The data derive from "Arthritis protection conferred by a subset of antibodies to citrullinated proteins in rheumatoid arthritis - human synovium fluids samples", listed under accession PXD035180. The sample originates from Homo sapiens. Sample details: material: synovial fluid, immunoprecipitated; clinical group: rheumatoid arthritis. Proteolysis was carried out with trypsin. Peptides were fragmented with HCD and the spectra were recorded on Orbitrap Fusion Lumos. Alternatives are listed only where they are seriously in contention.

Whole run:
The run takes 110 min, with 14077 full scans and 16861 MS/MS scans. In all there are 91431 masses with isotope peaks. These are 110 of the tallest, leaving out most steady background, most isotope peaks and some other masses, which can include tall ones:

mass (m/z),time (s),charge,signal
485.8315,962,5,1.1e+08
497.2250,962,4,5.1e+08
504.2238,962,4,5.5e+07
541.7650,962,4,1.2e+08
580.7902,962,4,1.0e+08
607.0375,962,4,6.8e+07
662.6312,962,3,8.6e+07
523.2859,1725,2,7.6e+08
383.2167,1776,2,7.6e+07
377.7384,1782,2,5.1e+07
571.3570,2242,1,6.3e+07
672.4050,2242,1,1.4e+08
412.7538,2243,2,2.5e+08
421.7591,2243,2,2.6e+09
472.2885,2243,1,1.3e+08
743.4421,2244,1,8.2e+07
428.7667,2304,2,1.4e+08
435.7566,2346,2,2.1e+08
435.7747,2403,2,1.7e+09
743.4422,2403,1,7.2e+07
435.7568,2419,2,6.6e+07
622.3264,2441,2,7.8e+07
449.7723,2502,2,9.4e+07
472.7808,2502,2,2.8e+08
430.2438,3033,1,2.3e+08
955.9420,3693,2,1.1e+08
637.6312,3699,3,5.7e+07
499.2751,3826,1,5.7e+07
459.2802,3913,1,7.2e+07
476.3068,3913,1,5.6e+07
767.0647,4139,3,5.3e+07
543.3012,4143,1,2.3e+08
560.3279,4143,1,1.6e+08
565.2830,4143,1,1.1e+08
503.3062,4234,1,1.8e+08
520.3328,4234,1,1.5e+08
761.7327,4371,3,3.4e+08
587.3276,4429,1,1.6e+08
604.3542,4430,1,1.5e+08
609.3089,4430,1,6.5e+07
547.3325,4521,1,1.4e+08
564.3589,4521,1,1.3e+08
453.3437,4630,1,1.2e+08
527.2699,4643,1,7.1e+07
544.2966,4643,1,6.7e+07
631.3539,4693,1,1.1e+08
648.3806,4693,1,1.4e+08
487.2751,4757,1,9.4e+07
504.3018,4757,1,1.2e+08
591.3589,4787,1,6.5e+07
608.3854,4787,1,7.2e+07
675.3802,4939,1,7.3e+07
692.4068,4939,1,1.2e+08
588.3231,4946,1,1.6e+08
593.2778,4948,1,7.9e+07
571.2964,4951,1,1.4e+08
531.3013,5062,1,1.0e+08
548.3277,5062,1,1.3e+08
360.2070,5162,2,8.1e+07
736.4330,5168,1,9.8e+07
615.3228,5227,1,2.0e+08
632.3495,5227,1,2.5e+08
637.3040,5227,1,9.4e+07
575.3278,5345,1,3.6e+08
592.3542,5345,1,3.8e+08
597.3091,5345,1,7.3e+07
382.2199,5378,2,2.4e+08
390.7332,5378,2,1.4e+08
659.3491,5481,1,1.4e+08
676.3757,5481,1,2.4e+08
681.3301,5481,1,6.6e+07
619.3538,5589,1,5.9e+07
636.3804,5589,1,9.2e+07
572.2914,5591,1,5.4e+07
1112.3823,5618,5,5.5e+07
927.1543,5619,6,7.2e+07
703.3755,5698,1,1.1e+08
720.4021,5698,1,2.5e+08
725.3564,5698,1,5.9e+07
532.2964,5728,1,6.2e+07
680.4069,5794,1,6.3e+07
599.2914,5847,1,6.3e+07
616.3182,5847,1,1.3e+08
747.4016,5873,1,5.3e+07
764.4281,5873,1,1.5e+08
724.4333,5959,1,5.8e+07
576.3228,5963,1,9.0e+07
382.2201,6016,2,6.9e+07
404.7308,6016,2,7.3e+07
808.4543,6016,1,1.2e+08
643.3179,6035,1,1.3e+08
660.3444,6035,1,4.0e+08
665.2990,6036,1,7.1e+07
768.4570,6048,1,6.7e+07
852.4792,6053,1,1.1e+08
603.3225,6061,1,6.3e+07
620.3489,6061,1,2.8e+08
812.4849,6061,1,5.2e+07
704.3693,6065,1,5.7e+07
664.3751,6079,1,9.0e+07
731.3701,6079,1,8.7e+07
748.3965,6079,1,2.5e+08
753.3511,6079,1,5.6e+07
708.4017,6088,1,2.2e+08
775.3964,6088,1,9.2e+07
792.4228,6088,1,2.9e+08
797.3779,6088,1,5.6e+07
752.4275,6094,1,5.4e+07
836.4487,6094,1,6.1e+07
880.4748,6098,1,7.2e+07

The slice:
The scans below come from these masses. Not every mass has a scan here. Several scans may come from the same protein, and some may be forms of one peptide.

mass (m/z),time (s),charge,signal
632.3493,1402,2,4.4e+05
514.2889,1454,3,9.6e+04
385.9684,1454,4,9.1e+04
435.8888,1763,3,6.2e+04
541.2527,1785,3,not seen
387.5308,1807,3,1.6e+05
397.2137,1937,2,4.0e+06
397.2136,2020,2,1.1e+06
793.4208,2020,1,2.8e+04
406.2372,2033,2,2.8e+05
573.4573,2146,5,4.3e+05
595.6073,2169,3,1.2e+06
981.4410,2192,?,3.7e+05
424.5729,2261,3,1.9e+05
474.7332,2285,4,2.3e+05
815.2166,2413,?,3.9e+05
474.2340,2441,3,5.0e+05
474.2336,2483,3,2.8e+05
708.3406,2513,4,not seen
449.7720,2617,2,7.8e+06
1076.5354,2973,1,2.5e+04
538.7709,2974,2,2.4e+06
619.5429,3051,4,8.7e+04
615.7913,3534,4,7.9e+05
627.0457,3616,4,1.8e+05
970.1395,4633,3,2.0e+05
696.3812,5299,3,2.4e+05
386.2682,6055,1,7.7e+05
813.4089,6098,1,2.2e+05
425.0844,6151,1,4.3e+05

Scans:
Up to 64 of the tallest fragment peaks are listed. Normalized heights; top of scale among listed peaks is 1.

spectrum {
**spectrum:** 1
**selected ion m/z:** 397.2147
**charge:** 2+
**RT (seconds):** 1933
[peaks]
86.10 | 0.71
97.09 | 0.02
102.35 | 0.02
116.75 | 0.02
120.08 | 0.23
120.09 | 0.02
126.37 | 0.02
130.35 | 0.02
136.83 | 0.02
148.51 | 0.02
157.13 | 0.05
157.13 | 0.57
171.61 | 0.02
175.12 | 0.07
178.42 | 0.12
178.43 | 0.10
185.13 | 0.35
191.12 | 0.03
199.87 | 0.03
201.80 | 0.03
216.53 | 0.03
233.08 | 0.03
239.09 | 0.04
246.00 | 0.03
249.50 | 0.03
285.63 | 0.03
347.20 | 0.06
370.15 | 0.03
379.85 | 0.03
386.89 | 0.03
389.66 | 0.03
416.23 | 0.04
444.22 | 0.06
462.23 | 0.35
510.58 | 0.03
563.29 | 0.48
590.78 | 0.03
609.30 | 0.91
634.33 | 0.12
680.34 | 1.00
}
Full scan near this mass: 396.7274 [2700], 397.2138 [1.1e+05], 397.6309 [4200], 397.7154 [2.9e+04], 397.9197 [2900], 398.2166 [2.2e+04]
Annotation: 86.10 [imm(L/I)] | 120.08 [imm(F)] | 157.13 [a2] | 175.12 [y1] | 185.13 [b2] | 347.20 [y3] | 444.22 [y4-H2O] | 462.23 [y4] | 609.30 [y5] | 680.34 [y6]
Top hit: IAFS[+27.9949]ATR
Est. probability: 0.90
Source protein: Complement C1q subcomponent subunit B (C1QB, P02746)

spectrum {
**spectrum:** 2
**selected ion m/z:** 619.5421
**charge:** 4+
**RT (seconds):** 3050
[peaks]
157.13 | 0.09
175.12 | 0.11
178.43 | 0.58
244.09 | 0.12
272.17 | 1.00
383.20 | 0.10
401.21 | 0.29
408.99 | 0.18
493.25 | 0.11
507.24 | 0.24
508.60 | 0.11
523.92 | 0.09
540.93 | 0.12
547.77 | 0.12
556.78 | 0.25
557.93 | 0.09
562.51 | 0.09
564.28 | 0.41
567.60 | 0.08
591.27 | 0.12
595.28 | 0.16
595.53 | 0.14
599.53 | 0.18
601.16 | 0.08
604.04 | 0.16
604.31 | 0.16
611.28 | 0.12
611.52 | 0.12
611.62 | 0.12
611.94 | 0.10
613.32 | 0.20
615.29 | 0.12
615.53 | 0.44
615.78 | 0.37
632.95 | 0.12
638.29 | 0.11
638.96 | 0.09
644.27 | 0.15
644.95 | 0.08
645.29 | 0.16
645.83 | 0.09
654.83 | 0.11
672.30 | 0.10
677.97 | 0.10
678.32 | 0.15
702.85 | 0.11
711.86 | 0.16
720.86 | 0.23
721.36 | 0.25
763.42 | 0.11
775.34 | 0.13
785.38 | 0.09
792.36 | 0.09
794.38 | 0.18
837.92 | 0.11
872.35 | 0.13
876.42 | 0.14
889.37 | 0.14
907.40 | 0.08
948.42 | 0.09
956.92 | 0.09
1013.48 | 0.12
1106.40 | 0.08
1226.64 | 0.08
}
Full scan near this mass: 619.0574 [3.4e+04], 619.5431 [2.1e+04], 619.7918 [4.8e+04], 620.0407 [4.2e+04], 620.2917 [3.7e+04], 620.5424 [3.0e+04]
Annotation: 175.12 [y1] | 244.09 [b2] | 272.17 [y2] | 383.20 [y3-H2O] | 401.21 [y3] | 507.24 [b8++] | 523.92 [b13+++] | 547.77 [b9-H2O++] | 556.78 [b9++] | 564.28 [y4] | 604.31 [b10-H2O++] | 613.32 [b10++] | 615.29 [precursor-NH3++++] | 645.83 [b11-H2O++] | 654.83 [b11++] | 678.32 [y5] | 702.85 [b12-H2O++] | 711.86 [b12++] | 775.34 [y6-NH3] | 785.38 [b13++] | 792.36 [y6] | 876.42 [b7] | 889.37 [y7-NH3] | 1013.48 [b8]
Top hit: DQTIRFDHVIT[-18.0106]NM[+15.9949]NNNYEPR
Est. probability: 0.85
Source protein: Complement C1q subcomponent subunit B (C1QB, P02746)

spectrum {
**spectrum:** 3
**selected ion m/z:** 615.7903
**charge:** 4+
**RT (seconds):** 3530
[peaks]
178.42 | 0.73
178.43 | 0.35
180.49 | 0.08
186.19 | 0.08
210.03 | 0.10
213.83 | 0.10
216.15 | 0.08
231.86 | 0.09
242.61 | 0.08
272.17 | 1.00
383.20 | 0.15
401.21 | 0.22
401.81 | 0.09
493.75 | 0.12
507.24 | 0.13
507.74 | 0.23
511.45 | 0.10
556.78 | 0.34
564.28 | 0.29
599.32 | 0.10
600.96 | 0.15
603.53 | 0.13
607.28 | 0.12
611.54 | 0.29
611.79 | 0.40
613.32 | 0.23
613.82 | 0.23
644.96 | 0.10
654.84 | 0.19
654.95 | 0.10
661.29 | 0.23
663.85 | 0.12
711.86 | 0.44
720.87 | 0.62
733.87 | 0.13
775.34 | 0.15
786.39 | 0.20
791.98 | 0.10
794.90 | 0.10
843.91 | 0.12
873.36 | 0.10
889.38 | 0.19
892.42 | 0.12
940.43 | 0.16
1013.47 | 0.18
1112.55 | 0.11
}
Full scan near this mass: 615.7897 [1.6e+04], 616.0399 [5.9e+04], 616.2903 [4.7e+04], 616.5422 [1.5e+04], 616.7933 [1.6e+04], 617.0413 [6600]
Against scan 2, this peptide measures about 15.01 Da lighter. Recurring here: that scan's b8, b8++, b9++, b10++, y2, y3 and y4.
Annotation: 272.17 [y2] | 383.20 [y3-H2O] | 401.21 [y3] | 507.24 [b8++] | 556.78 [b9++] | 564.28 [y4] | 611.54 [precursor-NH3++++] | 611.79 [precursor-NH3++++ isotope] | 613.32 [b10++] | 613.82 [b10++ isotope] | 654.84 [b11-H2O++] | 661.29 [y5] | 663.85 [b11++] | 711.86 [b12-H2O++] | 720.87 [b12++] | 775.34 [y6] | 786.39 [b13++] | 889.38 [y7] | 940.43 [b16-NH3++] | 1013.47 [b8] | 1112.55 [b9]
Top hit: DQTIRFDHVITNMNNN[-17.0265]YEPR
Est. probability: 0.65
Close rivals: DQTIRFDHVITNMNN[-17.0265]NYEPR, 0.05
Source protein: Complement C1q subcomponent subunit B (C1QB, P02746), if the peptide is right

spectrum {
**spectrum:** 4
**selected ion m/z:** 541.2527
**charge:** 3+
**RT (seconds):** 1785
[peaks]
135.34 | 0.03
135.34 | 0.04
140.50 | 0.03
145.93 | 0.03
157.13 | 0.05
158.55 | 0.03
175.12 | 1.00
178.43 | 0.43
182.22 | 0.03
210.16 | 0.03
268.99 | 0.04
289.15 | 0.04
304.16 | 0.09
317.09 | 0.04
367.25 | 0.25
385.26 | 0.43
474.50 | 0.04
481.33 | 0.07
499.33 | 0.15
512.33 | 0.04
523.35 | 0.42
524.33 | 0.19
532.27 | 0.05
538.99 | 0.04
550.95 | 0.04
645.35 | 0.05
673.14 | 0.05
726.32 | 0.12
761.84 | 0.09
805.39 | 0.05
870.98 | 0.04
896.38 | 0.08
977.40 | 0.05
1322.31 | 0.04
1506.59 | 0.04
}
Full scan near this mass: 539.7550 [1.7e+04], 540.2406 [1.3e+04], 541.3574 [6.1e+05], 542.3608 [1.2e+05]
Annotation: 175.12 [y1] | 304.16 [y2] | 532.27 [y4] | 645.35 [y5] | 726.32 [y11++] | 761.84 [y12++] | 805.39 [y6] | 977.40 [b8]
Top hit: VATRDNC[+57.0215]C[+57.0215]ILDER
Est. probability: 0.99
Source protein: Fibrinogen gamma chain (FGG, P02679)

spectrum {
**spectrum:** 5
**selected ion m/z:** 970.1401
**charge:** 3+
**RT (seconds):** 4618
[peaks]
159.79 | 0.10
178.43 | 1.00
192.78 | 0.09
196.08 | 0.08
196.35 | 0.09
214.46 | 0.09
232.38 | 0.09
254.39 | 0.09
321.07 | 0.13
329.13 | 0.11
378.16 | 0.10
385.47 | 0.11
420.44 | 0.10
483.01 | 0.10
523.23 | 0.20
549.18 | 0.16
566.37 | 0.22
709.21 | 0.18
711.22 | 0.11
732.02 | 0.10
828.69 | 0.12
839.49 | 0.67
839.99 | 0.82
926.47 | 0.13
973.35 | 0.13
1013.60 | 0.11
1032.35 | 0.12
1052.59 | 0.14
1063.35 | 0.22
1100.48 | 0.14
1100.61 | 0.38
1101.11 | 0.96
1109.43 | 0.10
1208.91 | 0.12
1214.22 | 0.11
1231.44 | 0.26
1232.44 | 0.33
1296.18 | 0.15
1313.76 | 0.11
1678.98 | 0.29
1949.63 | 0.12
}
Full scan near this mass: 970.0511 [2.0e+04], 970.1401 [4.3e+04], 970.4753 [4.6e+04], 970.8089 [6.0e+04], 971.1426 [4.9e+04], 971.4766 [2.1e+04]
Annotation: 321.07 [b2] | 329.13 [int. C[+57.0215]PA] | 523.23 [int. PPC[+57.0215]PA] | 549.18 [b4] | 566.37 [y5] | 709.21 [b5] | 839.49 [y16++] | 839.99 [y16++ isotope] | 1063.35 [b8] | 1100.61 [y21++] | 1101.11 [y21++ isotope] | 1231.44 [b10] | 1232.44 [b10 isotope] | 1313.76 [y12]
Top hit: C[+57.0215]C[+57.0215]VEC[+57.0215]PPC[+57.0215]PAPPVAGPSVFLFPPKPK
Est. probability: 0.90
Source protein: Immunoglobulin heavy constant gamma 2 (IGHG2, P01859)

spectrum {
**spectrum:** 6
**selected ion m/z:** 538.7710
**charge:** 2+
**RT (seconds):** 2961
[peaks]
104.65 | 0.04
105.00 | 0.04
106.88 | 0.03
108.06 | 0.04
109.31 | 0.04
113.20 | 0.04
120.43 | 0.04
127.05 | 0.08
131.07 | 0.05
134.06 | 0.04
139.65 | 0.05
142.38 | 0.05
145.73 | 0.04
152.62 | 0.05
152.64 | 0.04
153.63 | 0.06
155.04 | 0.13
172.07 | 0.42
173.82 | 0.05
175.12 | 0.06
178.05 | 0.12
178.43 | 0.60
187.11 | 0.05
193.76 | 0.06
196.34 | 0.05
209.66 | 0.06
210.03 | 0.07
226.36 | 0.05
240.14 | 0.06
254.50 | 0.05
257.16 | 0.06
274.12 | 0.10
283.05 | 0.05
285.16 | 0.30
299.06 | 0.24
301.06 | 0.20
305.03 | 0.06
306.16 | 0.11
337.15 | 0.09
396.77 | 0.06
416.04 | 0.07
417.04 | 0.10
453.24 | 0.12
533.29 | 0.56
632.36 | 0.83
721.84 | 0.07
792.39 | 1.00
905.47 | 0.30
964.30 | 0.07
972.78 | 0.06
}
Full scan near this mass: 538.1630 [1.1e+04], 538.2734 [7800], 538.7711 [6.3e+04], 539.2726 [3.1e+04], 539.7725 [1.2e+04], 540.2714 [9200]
Annotation: 155.04 [b2-NH3] | 172.07 [b2] | 175.12 [y1] | 257.16 [a3] | 274.12 [int. LC[+57.0215]] | 285.16 [b3] | 306.16 [y2] | 453.24 [y7++] | 533.29 [y4] | 632.36 [y5] | 792.39 [y6] | 905.47 [y7]
Top hit: GNLC[+57.0215]VNLMR
Est. probability: 0.99
Source protein: Complement C1q subcomponent subunit B (C1QB, P02746)

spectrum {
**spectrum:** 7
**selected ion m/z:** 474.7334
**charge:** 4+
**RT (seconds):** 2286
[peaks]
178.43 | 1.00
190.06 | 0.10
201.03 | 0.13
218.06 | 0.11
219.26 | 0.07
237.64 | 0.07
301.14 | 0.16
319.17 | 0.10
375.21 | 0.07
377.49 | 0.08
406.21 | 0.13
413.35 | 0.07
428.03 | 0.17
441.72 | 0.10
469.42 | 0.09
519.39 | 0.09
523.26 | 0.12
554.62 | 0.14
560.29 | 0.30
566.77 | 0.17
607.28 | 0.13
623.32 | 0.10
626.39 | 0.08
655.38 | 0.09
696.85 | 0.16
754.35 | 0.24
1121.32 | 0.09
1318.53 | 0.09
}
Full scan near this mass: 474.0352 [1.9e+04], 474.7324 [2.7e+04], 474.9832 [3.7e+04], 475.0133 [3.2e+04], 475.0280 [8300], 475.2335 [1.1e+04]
Annotation: 190.06 [a2] | 218.06 [b2] | 319.17 [y3] | 406.21 [y4] | 441.72 [y8++] | 523.26 [y9++] | 560.29 [y15+++] | 566.77 [y10++] | 607.28 [y6] | 623.32 [y11++] | 696.85 [y12++] | 754.35 [y7]
Top hit: GC[+57.0215]GTKFLSYKFSNSGSR
Est. probability: 0.99
Source protein: Phospholipase A2, membrane associated (PLA2G2A, P14555)

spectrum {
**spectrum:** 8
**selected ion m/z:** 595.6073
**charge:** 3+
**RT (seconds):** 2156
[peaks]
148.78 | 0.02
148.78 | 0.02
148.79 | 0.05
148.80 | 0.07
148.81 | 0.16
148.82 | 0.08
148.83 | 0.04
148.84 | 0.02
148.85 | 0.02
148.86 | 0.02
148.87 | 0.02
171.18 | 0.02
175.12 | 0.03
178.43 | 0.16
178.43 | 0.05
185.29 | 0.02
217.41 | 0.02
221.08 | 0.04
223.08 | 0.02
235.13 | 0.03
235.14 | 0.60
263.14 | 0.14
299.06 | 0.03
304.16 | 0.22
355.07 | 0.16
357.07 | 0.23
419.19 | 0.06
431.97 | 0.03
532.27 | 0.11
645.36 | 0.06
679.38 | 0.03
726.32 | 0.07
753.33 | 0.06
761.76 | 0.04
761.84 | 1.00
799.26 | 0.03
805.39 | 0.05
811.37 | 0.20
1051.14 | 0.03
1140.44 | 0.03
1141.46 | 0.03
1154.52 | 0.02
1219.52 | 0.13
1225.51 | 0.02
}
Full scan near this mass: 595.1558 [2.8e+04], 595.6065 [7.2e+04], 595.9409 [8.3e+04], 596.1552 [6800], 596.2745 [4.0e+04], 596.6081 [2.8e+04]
Compared with scan 4, the neutral mass is about 163.06 Da heavier. Shared peaks include that scan's y1, y2, y4, y5, y6, y11++ and y12++.
Annotation: 175.12 [y1] | 235.14 [a2] | 263.14 [b2] | 304.16 [y2] | 419.19 [y3] | 532.27 [y4] | 645.36 [y5] | 726.32 [y11++] | 753.33 [y12-NH3++] | 761.84 [y12++] | 805.39 [y6] | 811.37 [y13++]
Top hit: YVATRDNC[+57.0215]C[+57.0215]ILDER
Est. probability: 0.99
Source protein: Fibrinogen gamma chain (FGG, P02679)

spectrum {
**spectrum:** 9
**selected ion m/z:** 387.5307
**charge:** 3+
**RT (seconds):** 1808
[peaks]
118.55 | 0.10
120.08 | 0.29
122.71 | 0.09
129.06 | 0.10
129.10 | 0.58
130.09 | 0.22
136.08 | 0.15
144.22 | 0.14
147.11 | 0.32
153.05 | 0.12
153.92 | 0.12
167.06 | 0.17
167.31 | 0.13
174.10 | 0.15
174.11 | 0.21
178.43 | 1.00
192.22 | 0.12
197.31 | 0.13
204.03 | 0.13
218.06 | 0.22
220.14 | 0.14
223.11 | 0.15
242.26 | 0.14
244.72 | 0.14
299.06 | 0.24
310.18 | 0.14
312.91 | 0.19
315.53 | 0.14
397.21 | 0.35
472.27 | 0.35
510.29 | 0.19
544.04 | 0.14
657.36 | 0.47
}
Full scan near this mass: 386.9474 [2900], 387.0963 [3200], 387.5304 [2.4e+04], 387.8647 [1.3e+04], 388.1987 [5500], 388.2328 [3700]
Annotation: 120.08 [imm(F)] | 129.10 [y1-H2O] | 130.09 [y1-NH3] | 136.08 [imm(Y)] | 147.11 [y1] | 218.06 [b2] | 310.18 [y2] | 397.21 [y3] | 472.27 [y8++] | 510.29 [y4] | 657.36 [y5]
Top hit: GC[+57.0215]GTKFLSYK
Est. probability: 0.99
Source protein: Phospholipase A2, membrane associated (PLA2G2A, P14555)

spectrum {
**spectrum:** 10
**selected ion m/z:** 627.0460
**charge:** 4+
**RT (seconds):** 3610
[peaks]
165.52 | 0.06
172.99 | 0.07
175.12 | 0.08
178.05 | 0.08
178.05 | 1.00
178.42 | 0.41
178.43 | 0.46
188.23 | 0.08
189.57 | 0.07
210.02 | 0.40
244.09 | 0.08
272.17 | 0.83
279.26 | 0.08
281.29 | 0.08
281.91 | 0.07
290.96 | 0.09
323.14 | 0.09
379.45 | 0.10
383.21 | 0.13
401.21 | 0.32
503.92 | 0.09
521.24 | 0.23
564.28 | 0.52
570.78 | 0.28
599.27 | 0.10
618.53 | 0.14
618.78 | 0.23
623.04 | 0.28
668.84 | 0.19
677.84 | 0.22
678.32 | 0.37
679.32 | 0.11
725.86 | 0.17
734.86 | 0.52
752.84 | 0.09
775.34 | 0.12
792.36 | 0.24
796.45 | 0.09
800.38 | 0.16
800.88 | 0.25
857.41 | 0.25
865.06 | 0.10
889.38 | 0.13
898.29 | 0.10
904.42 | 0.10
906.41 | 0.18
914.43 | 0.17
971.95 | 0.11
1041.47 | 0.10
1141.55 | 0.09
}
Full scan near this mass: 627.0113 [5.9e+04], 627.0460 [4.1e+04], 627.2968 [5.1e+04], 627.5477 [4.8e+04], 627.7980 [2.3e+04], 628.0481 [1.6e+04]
Relative to scan 2, this peptide measures about 30.02 Da heavier. Recurring here: scan 2's b2, y1, y2, y3, y4, y5 and y6. Shifted by that mass, divided by the ion's charge: scan 2's b13++ to 800.38.
Annotation: 175.12 [y1] | 244.09 [b2] | 272.17 [y2] | 383.21 [y3-H2O] | 401.21 [y3] | 521.24 [b8++] | 564.28 [y4] | 570.78 [b9++] | 668.84 [b11-H2O++] | 677.84 [b11++] | 678.32 [y5] | 725.86 [b12-H2O++] | 734.86 [b12++] | 775.34 [y6-NH3] | 792.36 [y6] | 800.38 [b13++] | 800.88 [b13++ isotope] | 857.41 [b14++] | 889.38 [y7-NH3] | 904.42 [b7] | 906.41 [y7] | 914.43 [b15++] | 1041.47 [b8]
Top hit: DQT[+27.9949]IRFDHVITNMNNNYEPR
Est. probability: 0.80
Close rivals: [+27.9949]-DQTIRFDHVITNMNNNYEPR, 0.05
Source protein: Complement C1q subcomponent subunit B (C1QB, P02746)

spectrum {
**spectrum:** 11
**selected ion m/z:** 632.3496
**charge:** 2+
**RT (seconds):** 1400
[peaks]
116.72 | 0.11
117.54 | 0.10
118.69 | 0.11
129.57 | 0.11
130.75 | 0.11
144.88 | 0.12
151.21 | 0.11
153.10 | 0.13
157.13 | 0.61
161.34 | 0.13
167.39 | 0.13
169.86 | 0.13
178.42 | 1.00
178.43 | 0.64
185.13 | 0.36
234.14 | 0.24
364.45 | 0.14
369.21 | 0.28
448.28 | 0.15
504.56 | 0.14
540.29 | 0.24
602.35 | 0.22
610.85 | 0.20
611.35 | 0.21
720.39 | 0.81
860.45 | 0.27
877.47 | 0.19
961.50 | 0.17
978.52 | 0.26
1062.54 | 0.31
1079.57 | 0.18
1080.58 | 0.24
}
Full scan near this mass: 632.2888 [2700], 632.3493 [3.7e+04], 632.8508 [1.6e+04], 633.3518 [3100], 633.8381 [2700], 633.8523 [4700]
Annotation: 157.13 [a2] | 185.13 [b2] | 234.14 [y2] | 369.21 [b4-H2O] | 448.28 [y4] | 540.29 [y10++] | 720.39 [y7] | 860.45 [y8-NH3] | 877.47 [y8] | 961.50 [y9-NH3] | 978.52 [y9] | 1062.54 [y10-NH3] | 1079.57 [y10] | 1080.58 [y10 isotope]
Top hit: AITTR[+0.9840]SGQTLSK
Est. probability: 0.90
Source protein: Proteoglycan 4 (PRG4, Q92954)

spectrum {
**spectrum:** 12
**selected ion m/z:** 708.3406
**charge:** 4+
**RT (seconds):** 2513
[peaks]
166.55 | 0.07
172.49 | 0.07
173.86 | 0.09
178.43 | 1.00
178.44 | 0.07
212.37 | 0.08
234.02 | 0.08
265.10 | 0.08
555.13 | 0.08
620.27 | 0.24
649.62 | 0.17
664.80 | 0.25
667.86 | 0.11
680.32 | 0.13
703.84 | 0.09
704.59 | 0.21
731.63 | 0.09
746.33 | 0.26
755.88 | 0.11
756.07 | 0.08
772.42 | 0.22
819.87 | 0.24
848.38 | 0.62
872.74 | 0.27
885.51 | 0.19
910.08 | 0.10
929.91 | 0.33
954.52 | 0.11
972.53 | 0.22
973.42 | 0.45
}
Annotation: 620.27 [y17+++] | 664.80 [y13++] | 703.84 [precursor-H2O++++] | 746.33 [y14++] | 772.42 [b8] | 819.87 [y15++] | 848.38 [y16++] | 872.74 [y25+++] | 885.51 [b9] | 929.91 [y17++] | 954.52 [b10-H2O] | 972.53 [b10] | 973.42 [y18++]
Top hit: LTTGKEAALSYGFYGC[+57.0215]HC[+57.0215]GVGGRGSPK
Est. probability: 0.90
Source protein: Phospholipase A2, membrane associated (PLA2G2A, P14555)

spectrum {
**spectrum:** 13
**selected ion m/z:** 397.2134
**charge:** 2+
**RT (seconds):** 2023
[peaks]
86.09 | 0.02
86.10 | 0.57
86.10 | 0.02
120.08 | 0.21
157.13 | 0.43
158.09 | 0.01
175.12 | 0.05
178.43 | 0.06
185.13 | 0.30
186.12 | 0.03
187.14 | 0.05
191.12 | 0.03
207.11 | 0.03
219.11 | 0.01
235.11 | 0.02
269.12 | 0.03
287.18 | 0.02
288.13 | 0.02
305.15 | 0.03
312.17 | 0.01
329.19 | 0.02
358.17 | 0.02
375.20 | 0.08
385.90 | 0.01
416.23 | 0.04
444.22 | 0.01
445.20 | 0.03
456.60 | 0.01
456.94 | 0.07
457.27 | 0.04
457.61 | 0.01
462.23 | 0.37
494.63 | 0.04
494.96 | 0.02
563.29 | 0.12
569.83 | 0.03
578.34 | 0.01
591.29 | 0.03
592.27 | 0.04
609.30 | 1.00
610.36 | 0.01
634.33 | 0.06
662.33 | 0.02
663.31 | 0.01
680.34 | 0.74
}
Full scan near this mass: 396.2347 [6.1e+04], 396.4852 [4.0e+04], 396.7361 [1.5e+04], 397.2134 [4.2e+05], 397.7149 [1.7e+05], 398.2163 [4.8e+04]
The same precursor as scan 1, but 2 min later. A modification may sit on another residue here, which would move the fragments between the two sites. The peaks in common include scan 1's b2, y1, y4, y5 and y6.
Annotation: 86.10 [imm(L/I)] | 120.08 [imm(F)] | 157.13 [a2] | 158.09 [y1-NH3] | 175.12 [y1] | 185.13 [b2] | 191.12 [int. AF-CO] | 207.11 [int. FS-CO] | 219.11 [int. AF] | 235.11 [int. FS] | 305.15 [y5++] | 358.17 [y3-NH3] | 375.20 [y3] | 444.22 [y4-H2O] | 445.20 [y4-NH3] | 462.23 [y4] | 591.29 [y5-H2O] | 592.27 [y5-NH3] | 609.30 [y5] | 662.33 [y6-H2O] | 663.31 [y6-NH3] | 680.34 [y6]
Top hit: IAFSAT[+27.9949]R
Est. probability: 0.85
Source protein: Complement C1q subcomponent subunit B (C1QB, P02746)

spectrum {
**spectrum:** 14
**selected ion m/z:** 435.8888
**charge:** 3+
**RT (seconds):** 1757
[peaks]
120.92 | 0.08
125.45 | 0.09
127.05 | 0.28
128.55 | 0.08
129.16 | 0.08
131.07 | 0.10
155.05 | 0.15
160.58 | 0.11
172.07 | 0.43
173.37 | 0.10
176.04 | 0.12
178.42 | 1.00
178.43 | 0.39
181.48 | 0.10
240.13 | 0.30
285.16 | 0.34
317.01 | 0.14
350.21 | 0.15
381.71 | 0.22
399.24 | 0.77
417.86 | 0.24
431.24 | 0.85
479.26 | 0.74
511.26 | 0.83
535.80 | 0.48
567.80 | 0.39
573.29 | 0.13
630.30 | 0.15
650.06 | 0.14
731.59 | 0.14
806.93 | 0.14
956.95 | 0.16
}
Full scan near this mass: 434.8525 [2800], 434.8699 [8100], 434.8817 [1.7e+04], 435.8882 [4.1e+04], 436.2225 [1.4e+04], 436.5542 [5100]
Against scan 6, the neutral mass is about 229.12 Da heavier. The peaks in common include that scan's b2 and b3. Shifted by that mass, divided by the ion's charge: scan 6's y7++ to 567.80 (y9++ here).
Annotation: 155.05 [b2-NH3] | 172.07 [b2] | 285.16 [b3] | 381.71 [y6++] | 399.24 [y7-CH4SO++] | 431.24 [y7++] | 479.26 [y8-CH4SO++] | 511.26 [y8++] | 535.80 [y9-CH4SO++] | 567.80 [y9++]
Top hit: GNLC[+57.0215]VNLM[+15.9949]RGR
Est. probability: 0.90
Source protein: Complement C1q subcomponent subunit B (C1QB, P02746)

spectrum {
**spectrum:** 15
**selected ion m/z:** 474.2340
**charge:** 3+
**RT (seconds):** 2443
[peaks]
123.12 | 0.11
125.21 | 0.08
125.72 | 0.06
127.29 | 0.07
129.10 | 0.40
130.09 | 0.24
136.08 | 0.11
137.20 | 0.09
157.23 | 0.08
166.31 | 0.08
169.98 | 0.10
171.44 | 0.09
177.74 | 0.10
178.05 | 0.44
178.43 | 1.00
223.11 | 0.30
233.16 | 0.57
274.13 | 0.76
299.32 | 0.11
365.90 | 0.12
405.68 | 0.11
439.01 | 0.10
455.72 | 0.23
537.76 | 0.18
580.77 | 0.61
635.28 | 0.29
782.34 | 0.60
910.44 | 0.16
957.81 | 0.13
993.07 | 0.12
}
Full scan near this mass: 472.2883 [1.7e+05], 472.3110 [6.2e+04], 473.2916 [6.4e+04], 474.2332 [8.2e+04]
Annotation: 136.08 [imm(Y)] | 233.16 [a2] | 455.72 [y8++] | 580.77 [y10++] | 635.28 [y6] | 782.34 [y7] | 910.44 [y8]
Top hit: FLSYKFSNSGS[+27.9949]R
Est. probability: 0.15
Close rivals: FLSYKFS[+27.9949]NSGSR, 0.10; FLSYKFSNS[+27.9949]GSR, 0.10
Source protein: Phospholipase A2, membrane associated (PLA2G2A, P14555), if the peptide is right

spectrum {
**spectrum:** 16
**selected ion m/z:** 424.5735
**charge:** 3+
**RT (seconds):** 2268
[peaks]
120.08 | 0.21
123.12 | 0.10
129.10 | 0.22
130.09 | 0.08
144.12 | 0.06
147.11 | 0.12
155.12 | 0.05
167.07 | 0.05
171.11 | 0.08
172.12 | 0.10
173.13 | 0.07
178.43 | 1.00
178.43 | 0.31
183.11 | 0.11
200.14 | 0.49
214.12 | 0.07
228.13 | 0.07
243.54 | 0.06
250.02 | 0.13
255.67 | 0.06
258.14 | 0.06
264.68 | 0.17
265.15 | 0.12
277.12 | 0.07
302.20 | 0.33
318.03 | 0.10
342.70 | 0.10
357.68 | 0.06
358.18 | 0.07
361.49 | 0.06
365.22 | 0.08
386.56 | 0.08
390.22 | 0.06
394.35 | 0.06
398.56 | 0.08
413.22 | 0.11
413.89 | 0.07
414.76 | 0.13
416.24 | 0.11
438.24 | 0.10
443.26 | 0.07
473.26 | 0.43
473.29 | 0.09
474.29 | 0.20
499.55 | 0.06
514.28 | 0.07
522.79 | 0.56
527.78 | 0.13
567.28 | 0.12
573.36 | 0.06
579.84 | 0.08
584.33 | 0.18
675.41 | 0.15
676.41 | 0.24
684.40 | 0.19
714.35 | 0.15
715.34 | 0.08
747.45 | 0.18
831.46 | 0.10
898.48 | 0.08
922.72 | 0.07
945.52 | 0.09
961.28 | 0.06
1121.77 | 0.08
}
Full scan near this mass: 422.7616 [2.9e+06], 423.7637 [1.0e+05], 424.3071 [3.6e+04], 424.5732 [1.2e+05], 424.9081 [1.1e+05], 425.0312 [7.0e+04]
Annotation: 120.08 [imm(F)] | 129.10 [y1-H2O] | 130.09 [y1-NH3] | 147.11 [y1] | 200.14 [a2] | 228.13 [b2] | 342.70 [y5++] | 386.56 [y9+++] | 416.24 [y6++] | 473.26 [y7++] | 514.28 [y8-NH3++] | 522.79 [y8++] | 684.40 [y5] | 831.46 [y6] | 945.52 [y7]
Top hit: NLVNFHRMIK
Est. probability: 0.99
Source protein: Phospholipase A2, membrane associated (PLA2G2A, P14555)

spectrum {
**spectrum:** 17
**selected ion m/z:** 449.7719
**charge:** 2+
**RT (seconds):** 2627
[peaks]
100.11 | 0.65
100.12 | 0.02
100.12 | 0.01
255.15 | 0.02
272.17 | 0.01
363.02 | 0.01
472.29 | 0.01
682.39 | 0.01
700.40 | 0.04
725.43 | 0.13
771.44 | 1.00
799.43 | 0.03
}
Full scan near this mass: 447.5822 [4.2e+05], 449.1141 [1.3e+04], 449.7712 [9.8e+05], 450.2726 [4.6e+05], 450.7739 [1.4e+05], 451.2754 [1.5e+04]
Annotation: 255.15 [y2-NH3] | 272.17 [y2] | 472.29 [y4]
Top hit: LLAESLPR
Est. probability: 0.70
Source protein: Intermembrane lipid transfer protein VPS13D (VPS13D, Q5THJ4), if the peptide is right

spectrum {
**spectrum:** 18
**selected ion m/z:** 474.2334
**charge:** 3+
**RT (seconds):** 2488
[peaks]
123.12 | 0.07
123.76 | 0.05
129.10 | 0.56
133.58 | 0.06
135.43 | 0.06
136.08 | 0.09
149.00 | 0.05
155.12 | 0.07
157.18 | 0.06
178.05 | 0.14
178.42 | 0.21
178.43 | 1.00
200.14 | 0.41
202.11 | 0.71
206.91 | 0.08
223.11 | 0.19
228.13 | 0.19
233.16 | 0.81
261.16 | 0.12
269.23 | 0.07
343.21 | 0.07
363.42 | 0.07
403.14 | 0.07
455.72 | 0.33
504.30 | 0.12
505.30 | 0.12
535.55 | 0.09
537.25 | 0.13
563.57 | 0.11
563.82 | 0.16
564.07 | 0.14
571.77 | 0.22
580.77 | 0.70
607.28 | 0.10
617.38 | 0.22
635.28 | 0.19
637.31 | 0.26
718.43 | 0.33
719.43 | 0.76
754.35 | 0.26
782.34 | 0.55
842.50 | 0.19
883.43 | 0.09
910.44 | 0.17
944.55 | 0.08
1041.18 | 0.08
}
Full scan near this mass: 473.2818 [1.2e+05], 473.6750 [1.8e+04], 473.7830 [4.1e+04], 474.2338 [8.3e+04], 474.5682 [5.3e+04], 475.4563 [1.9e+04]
Annotation: 136.08 [imm(Y)] | 233.16 [a2] | 261.16 [b2] | 455.72 [y8++] | 537.25 [y9++] | 571.77 [b10-NH3++] | 580.77 [y10++] | 635.28 [y6] | 637.31 [y11++] | 782.34 [y7] | 883.43 [b7-H2O] | 910.44 [y8]
Top hit: FLSYKFS[+27.9949]NSGSR
Est. probability: 0.55
Close rivals: FLSYKFSNSGS[+27.9949]R, 0.15; FLSYKFSNS[+27.9949]GSR, 0.15
Source protein: Phospholipase A2, membrane associated (PLA2G2A, P14555)

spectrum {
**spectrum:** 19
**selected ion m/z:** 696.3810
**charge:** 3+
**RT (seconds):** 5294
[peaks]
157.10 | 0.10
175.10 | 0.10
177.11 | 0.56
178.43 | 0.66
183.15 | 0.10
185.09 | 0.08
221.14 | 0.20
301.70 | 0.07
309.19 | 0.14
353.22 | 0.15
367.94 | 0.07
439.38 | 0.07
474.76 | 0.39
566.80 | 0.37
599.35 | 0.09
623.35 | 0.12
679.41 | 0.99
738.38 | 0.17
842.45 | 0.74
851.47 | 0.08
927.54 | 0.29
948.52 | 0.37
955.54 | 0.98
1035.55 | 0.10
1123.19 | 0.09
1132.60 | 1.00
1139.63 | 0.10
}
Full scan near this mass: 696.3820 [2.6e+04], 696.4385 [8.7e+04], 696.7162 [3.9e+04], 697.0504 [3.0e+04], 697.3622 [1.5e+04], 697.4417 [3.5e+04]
Annotation: 157.10 [int. PS-CO] | 185.09 [int. PS] | 474.76 [y8++] | 566.80 [y10++] | 599.35 [b5] | 623.35 [y5] | 738.38 [y6] | 842.45 [b7] | 851.47 [y7] | 927.54 [a8] | 948.52 [y8] | 955.54 [b8] | 1035.55 [y9] | 1132.60 [y10] | 1139.63 [b10]
Top hit: RITEVWGIPSPIDTVFTR
Est. probability: 0.90
Source protein: Proteoglycan 4 (PRG4, Q92954)

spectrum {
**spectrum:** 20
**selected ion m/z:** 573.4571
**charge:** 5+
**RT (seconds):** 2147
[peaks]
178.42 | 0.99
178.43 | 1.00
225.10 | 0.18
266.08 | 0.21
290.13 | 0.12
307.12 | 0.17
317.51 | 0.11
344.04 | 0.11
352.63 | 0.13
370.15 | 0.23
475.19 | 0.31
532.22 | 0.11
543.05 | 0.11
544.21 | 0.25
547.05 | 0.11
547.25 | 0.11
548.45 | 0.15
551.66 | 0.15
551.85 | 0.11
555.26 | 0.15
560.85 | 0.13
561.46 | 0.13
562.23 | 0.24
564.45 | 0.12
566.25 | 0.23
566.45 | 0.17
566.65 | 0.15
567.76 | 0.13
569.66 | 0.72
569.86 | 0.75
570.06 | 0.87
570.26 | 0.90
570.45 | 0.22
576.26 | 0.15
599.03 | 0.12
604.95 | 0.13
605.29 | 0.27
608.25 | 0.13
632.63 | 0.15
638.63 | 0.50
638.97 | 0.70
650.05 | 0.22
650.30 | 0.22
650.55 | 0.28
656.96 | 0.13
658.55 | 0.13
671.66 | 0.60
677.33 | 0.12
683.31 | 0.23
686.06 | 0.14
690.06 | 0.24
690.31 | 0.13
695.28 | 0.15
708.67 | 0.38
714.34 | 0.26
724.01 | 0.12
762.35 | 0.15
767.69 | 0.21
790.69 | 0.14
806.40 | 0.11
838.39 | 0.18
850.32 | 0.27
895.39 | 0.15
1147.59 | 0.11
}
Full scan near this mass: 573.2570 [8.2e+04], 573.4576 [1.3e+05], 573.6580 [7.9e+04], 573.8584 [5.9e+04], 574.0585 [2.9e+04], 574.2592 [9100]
Annotation: 225.10 [b2] | 266.08 [y2] | 352.63 [b6-H2O++] | 475.19 [b4] | 544.21 [b5-H2O] | 562.23 [b5] | 567.76 [y10-H2O++] | 569.66 [precursor-H2O^5] | 569.86 [precursor-NH3^5] | 570.06 [precursor-NH3^5 isotope] | 570.26 [precursor-NH3^5 2nd isotope] | 570.45 [precursor-NH3^5 3rd isotope] | 604.95 [y16+++] | 605.29 [y16+++ isotope] | 608.25 [y5] | 638.63 [y17+++] | 638.97 [y17+++ isotope] | 671.66 [y18+++] | 695.28 [y6] | 714.34 [y19+++] | 767.69 [y20+++] | 838.39 [y15++] | 850.32 [b7] | 895.39 [y8]
Top hit: HSSYSC[+57.0215]QVTHEGHTVEKSLSRADC[+57.0215]S picked at isotope +1
Est. probability: 0.99

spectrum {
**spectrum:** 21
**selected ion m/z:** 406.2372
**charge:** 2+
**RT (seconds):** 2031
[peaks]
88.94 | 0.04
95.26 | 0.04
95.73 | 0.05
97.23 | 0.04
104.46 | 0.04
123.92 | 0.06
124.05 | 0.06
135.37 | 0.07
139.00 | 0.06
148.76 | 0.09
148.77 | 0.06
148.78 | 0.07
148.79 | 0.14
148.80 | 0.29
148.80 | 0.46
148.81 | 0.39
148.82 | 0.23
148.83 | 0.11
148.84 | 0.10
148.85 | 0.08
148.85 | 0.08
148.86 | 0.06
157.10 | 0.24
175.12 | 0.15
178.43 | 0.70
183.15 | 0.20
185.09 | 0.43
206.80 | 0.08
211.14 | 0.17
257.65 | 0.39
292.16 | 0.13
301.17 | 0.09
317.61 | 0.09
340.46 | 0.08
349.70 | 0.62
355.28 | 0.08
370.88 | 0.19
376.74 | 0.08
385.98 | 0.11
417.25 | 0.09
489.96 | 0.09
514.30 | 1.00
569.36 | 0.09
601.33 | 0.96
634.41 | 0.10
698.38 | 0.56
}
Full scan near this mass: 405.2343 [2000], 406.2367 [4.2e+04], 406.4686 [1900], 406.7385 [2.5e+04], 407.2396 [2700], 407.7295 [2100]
Annotation: 157.10 [int. PS-CO] | 175.12 [y1] | 183.15 [a2] | 185.09 [int. PS] | 211.14 [b2] | 257.65 [y4++] | 292.16 [y5-H2O++] | 301.17 [y5++] | 349.70 [y6++] | 417.25 [y3] | 514.30 [y4] | 601.33 [y5] | 698.38 [y6]
Top hit: LPSPIER
Est. probability: 0.98

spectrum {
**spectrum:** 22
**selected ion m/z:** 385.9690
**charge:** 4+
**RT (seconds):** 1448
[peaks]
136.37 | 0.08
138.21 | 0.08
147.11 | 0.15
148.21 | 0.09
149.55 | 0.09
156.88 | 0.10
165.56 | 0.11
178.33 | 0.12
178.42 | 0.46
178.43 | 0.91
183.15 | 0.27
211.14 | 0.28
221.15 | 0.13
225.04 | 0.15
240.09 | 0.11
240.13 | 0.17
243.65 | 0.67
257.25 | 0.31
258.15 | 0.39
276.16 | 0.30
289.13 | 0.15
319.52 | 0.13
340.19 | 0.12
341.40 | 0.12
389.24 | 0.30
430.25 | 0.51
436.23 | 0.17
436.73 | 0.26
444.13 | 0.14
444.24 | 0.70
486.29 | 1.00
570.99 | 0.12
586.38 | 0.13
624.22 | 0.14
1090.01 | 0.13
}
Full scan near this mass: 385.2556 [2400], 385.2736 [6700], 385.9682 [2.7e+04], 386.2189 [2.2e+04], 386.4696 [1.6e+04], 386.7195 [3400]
Annotation: 147.11 [y1] | 183.15 [int. LP-CO] | 211.14 [int. LP] | 243.65 [y4++] | 258.15 [y2-H2O] | 276.16 [y2] | 289.13 [b2] | 340.19 [int. PIE] | 389.24 [y3] | 444.24 [b8++] | 486.29 [y4]
Top hit: C[+57.0215]KVSNKGLPAPIEK
Est. probability: 0.90
Source protein: Immunoglobulin heavy constant gamma 2 (IGHG2, P01859)

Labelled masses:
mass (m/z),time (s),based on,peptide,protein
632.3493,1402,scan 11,AITTR[+0.9840]SGQTLSK,PRG4
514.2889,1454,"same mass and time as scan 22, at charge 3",C[+57.0215]KVSNKGLPAPIEK,IGHG2
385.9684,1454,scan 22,C[+57.0215]KVSNKGLPAPIEK,IGHG2
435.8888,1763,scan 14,GNLC[+57.0215]VNLM[+15.9949]RGR,C1QB
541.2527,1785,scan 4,VATRDNC[+57.0215]C[+57.0215]ILDER,FGG
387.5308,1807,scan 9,GC[+57.0215]GTKFLSYK,PLA2G2A
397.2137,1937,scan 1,IAFS[+27.9949]ATR,C1QB
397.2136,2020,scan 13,IAFSAT[+27.9949]R,C1QB
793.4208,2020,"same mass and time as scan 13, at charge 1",IAFSAT[+27.9949]R,C1QB
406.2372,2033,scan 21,LPSPIER,-
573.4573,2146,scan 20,HSSYSC[+57.0215]QVTHEGHTVEKSLSRADC[+57.0215]S picked at isotope +1,-
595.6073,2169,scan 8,YVATRDNC[+57.0215]C[+57.0215]ILDER,FGG
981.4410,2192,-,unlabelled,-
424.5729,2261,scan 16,NLVNFHRMIK,PLA2G2A
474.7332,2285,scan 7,GC[+57.0215]GTKFLSYKFSNSGSR,PLA2G2A
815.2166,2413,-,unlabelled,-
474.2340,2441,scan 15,FLSYKFSNSGS[+27.9949]R (only a guess),"PLA2G2A, if the peptide is right"
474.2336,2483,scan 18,FLSYKFS[+27.9949]NSGSR (site uncertain),PLA2G2A
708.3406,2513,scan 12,LTTGKEAALSYGFYGC[+57.0215]HC[+57.0215]GVGGRGSPK,PLA2G2A
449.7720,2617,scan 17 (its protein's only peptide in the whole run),LLAESLPR (uncertain),"VPS13D, if the peptide is right (rests on one peptide)"
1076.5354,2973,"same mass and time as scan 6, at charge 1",GNLC[+57.0215]VNLMR,C1QB
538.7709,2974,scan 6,GNLC[+57.0215]VNLMR,C1QB
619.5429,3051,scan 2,DQTIRFDHVIT[-18.0106]NM[+15.9949]NNNYEPR,C1QB
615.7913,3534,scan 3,DQTIRFDHVITNMNNN[-17.0265]YEPR (uncertain),"C1QB, if the peptide is right"
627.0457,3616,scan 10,DQT[+27.9949]IRFDHVITNMNNNYEPR (site uncertain),C1QB
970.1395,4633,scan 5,C[+57.0215]C[+57.0215]VEC[+57.0215]PPC[+57.0215]PAPPVAGPSVFLFPPKPK,IGHG2
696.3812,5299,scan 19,RITEVWGIPSPIDTVFTR,PRG4
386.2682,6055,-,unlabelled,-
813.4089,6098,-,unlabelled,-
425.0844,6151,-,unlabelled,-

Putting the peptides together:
- Scans 1, 2, 6, 10, 13 and 14: 4 peptides of Complement C1q subcomponent subunit B (C1QB, P02746). These scans cover residues 122-128, 137-156 and 178-188 of its 253 residues. Scan 3 may belong here too.
- Scans 4 and 8: 2 peptides of Fibrinogen gamma chain (FGG, P02679). These scans cover residues 27-40 of its 453 residues.
- Scans 5 and 22: 2 peptides of Immunoglobulin heavy constant gamma 2 (IGHG2, P01859). These scans cover residues 102-127 and 200-213 of its 395 residues.
- Scans 7, 9, 12, 16 and 18: 5 peptides of Phospholipase A2, membrane associated (PLA2G2A, P14555). These scans cover residues 21-57 and 78-94 of its 144 residues. Scan 15 may belong here too.
- Scans 11 and 19: 2 peptides of Proteoglycan 4 (PRG4, Q92954). These scans cover residues 1184-1201 and 1387-1398 of its 1404 residues.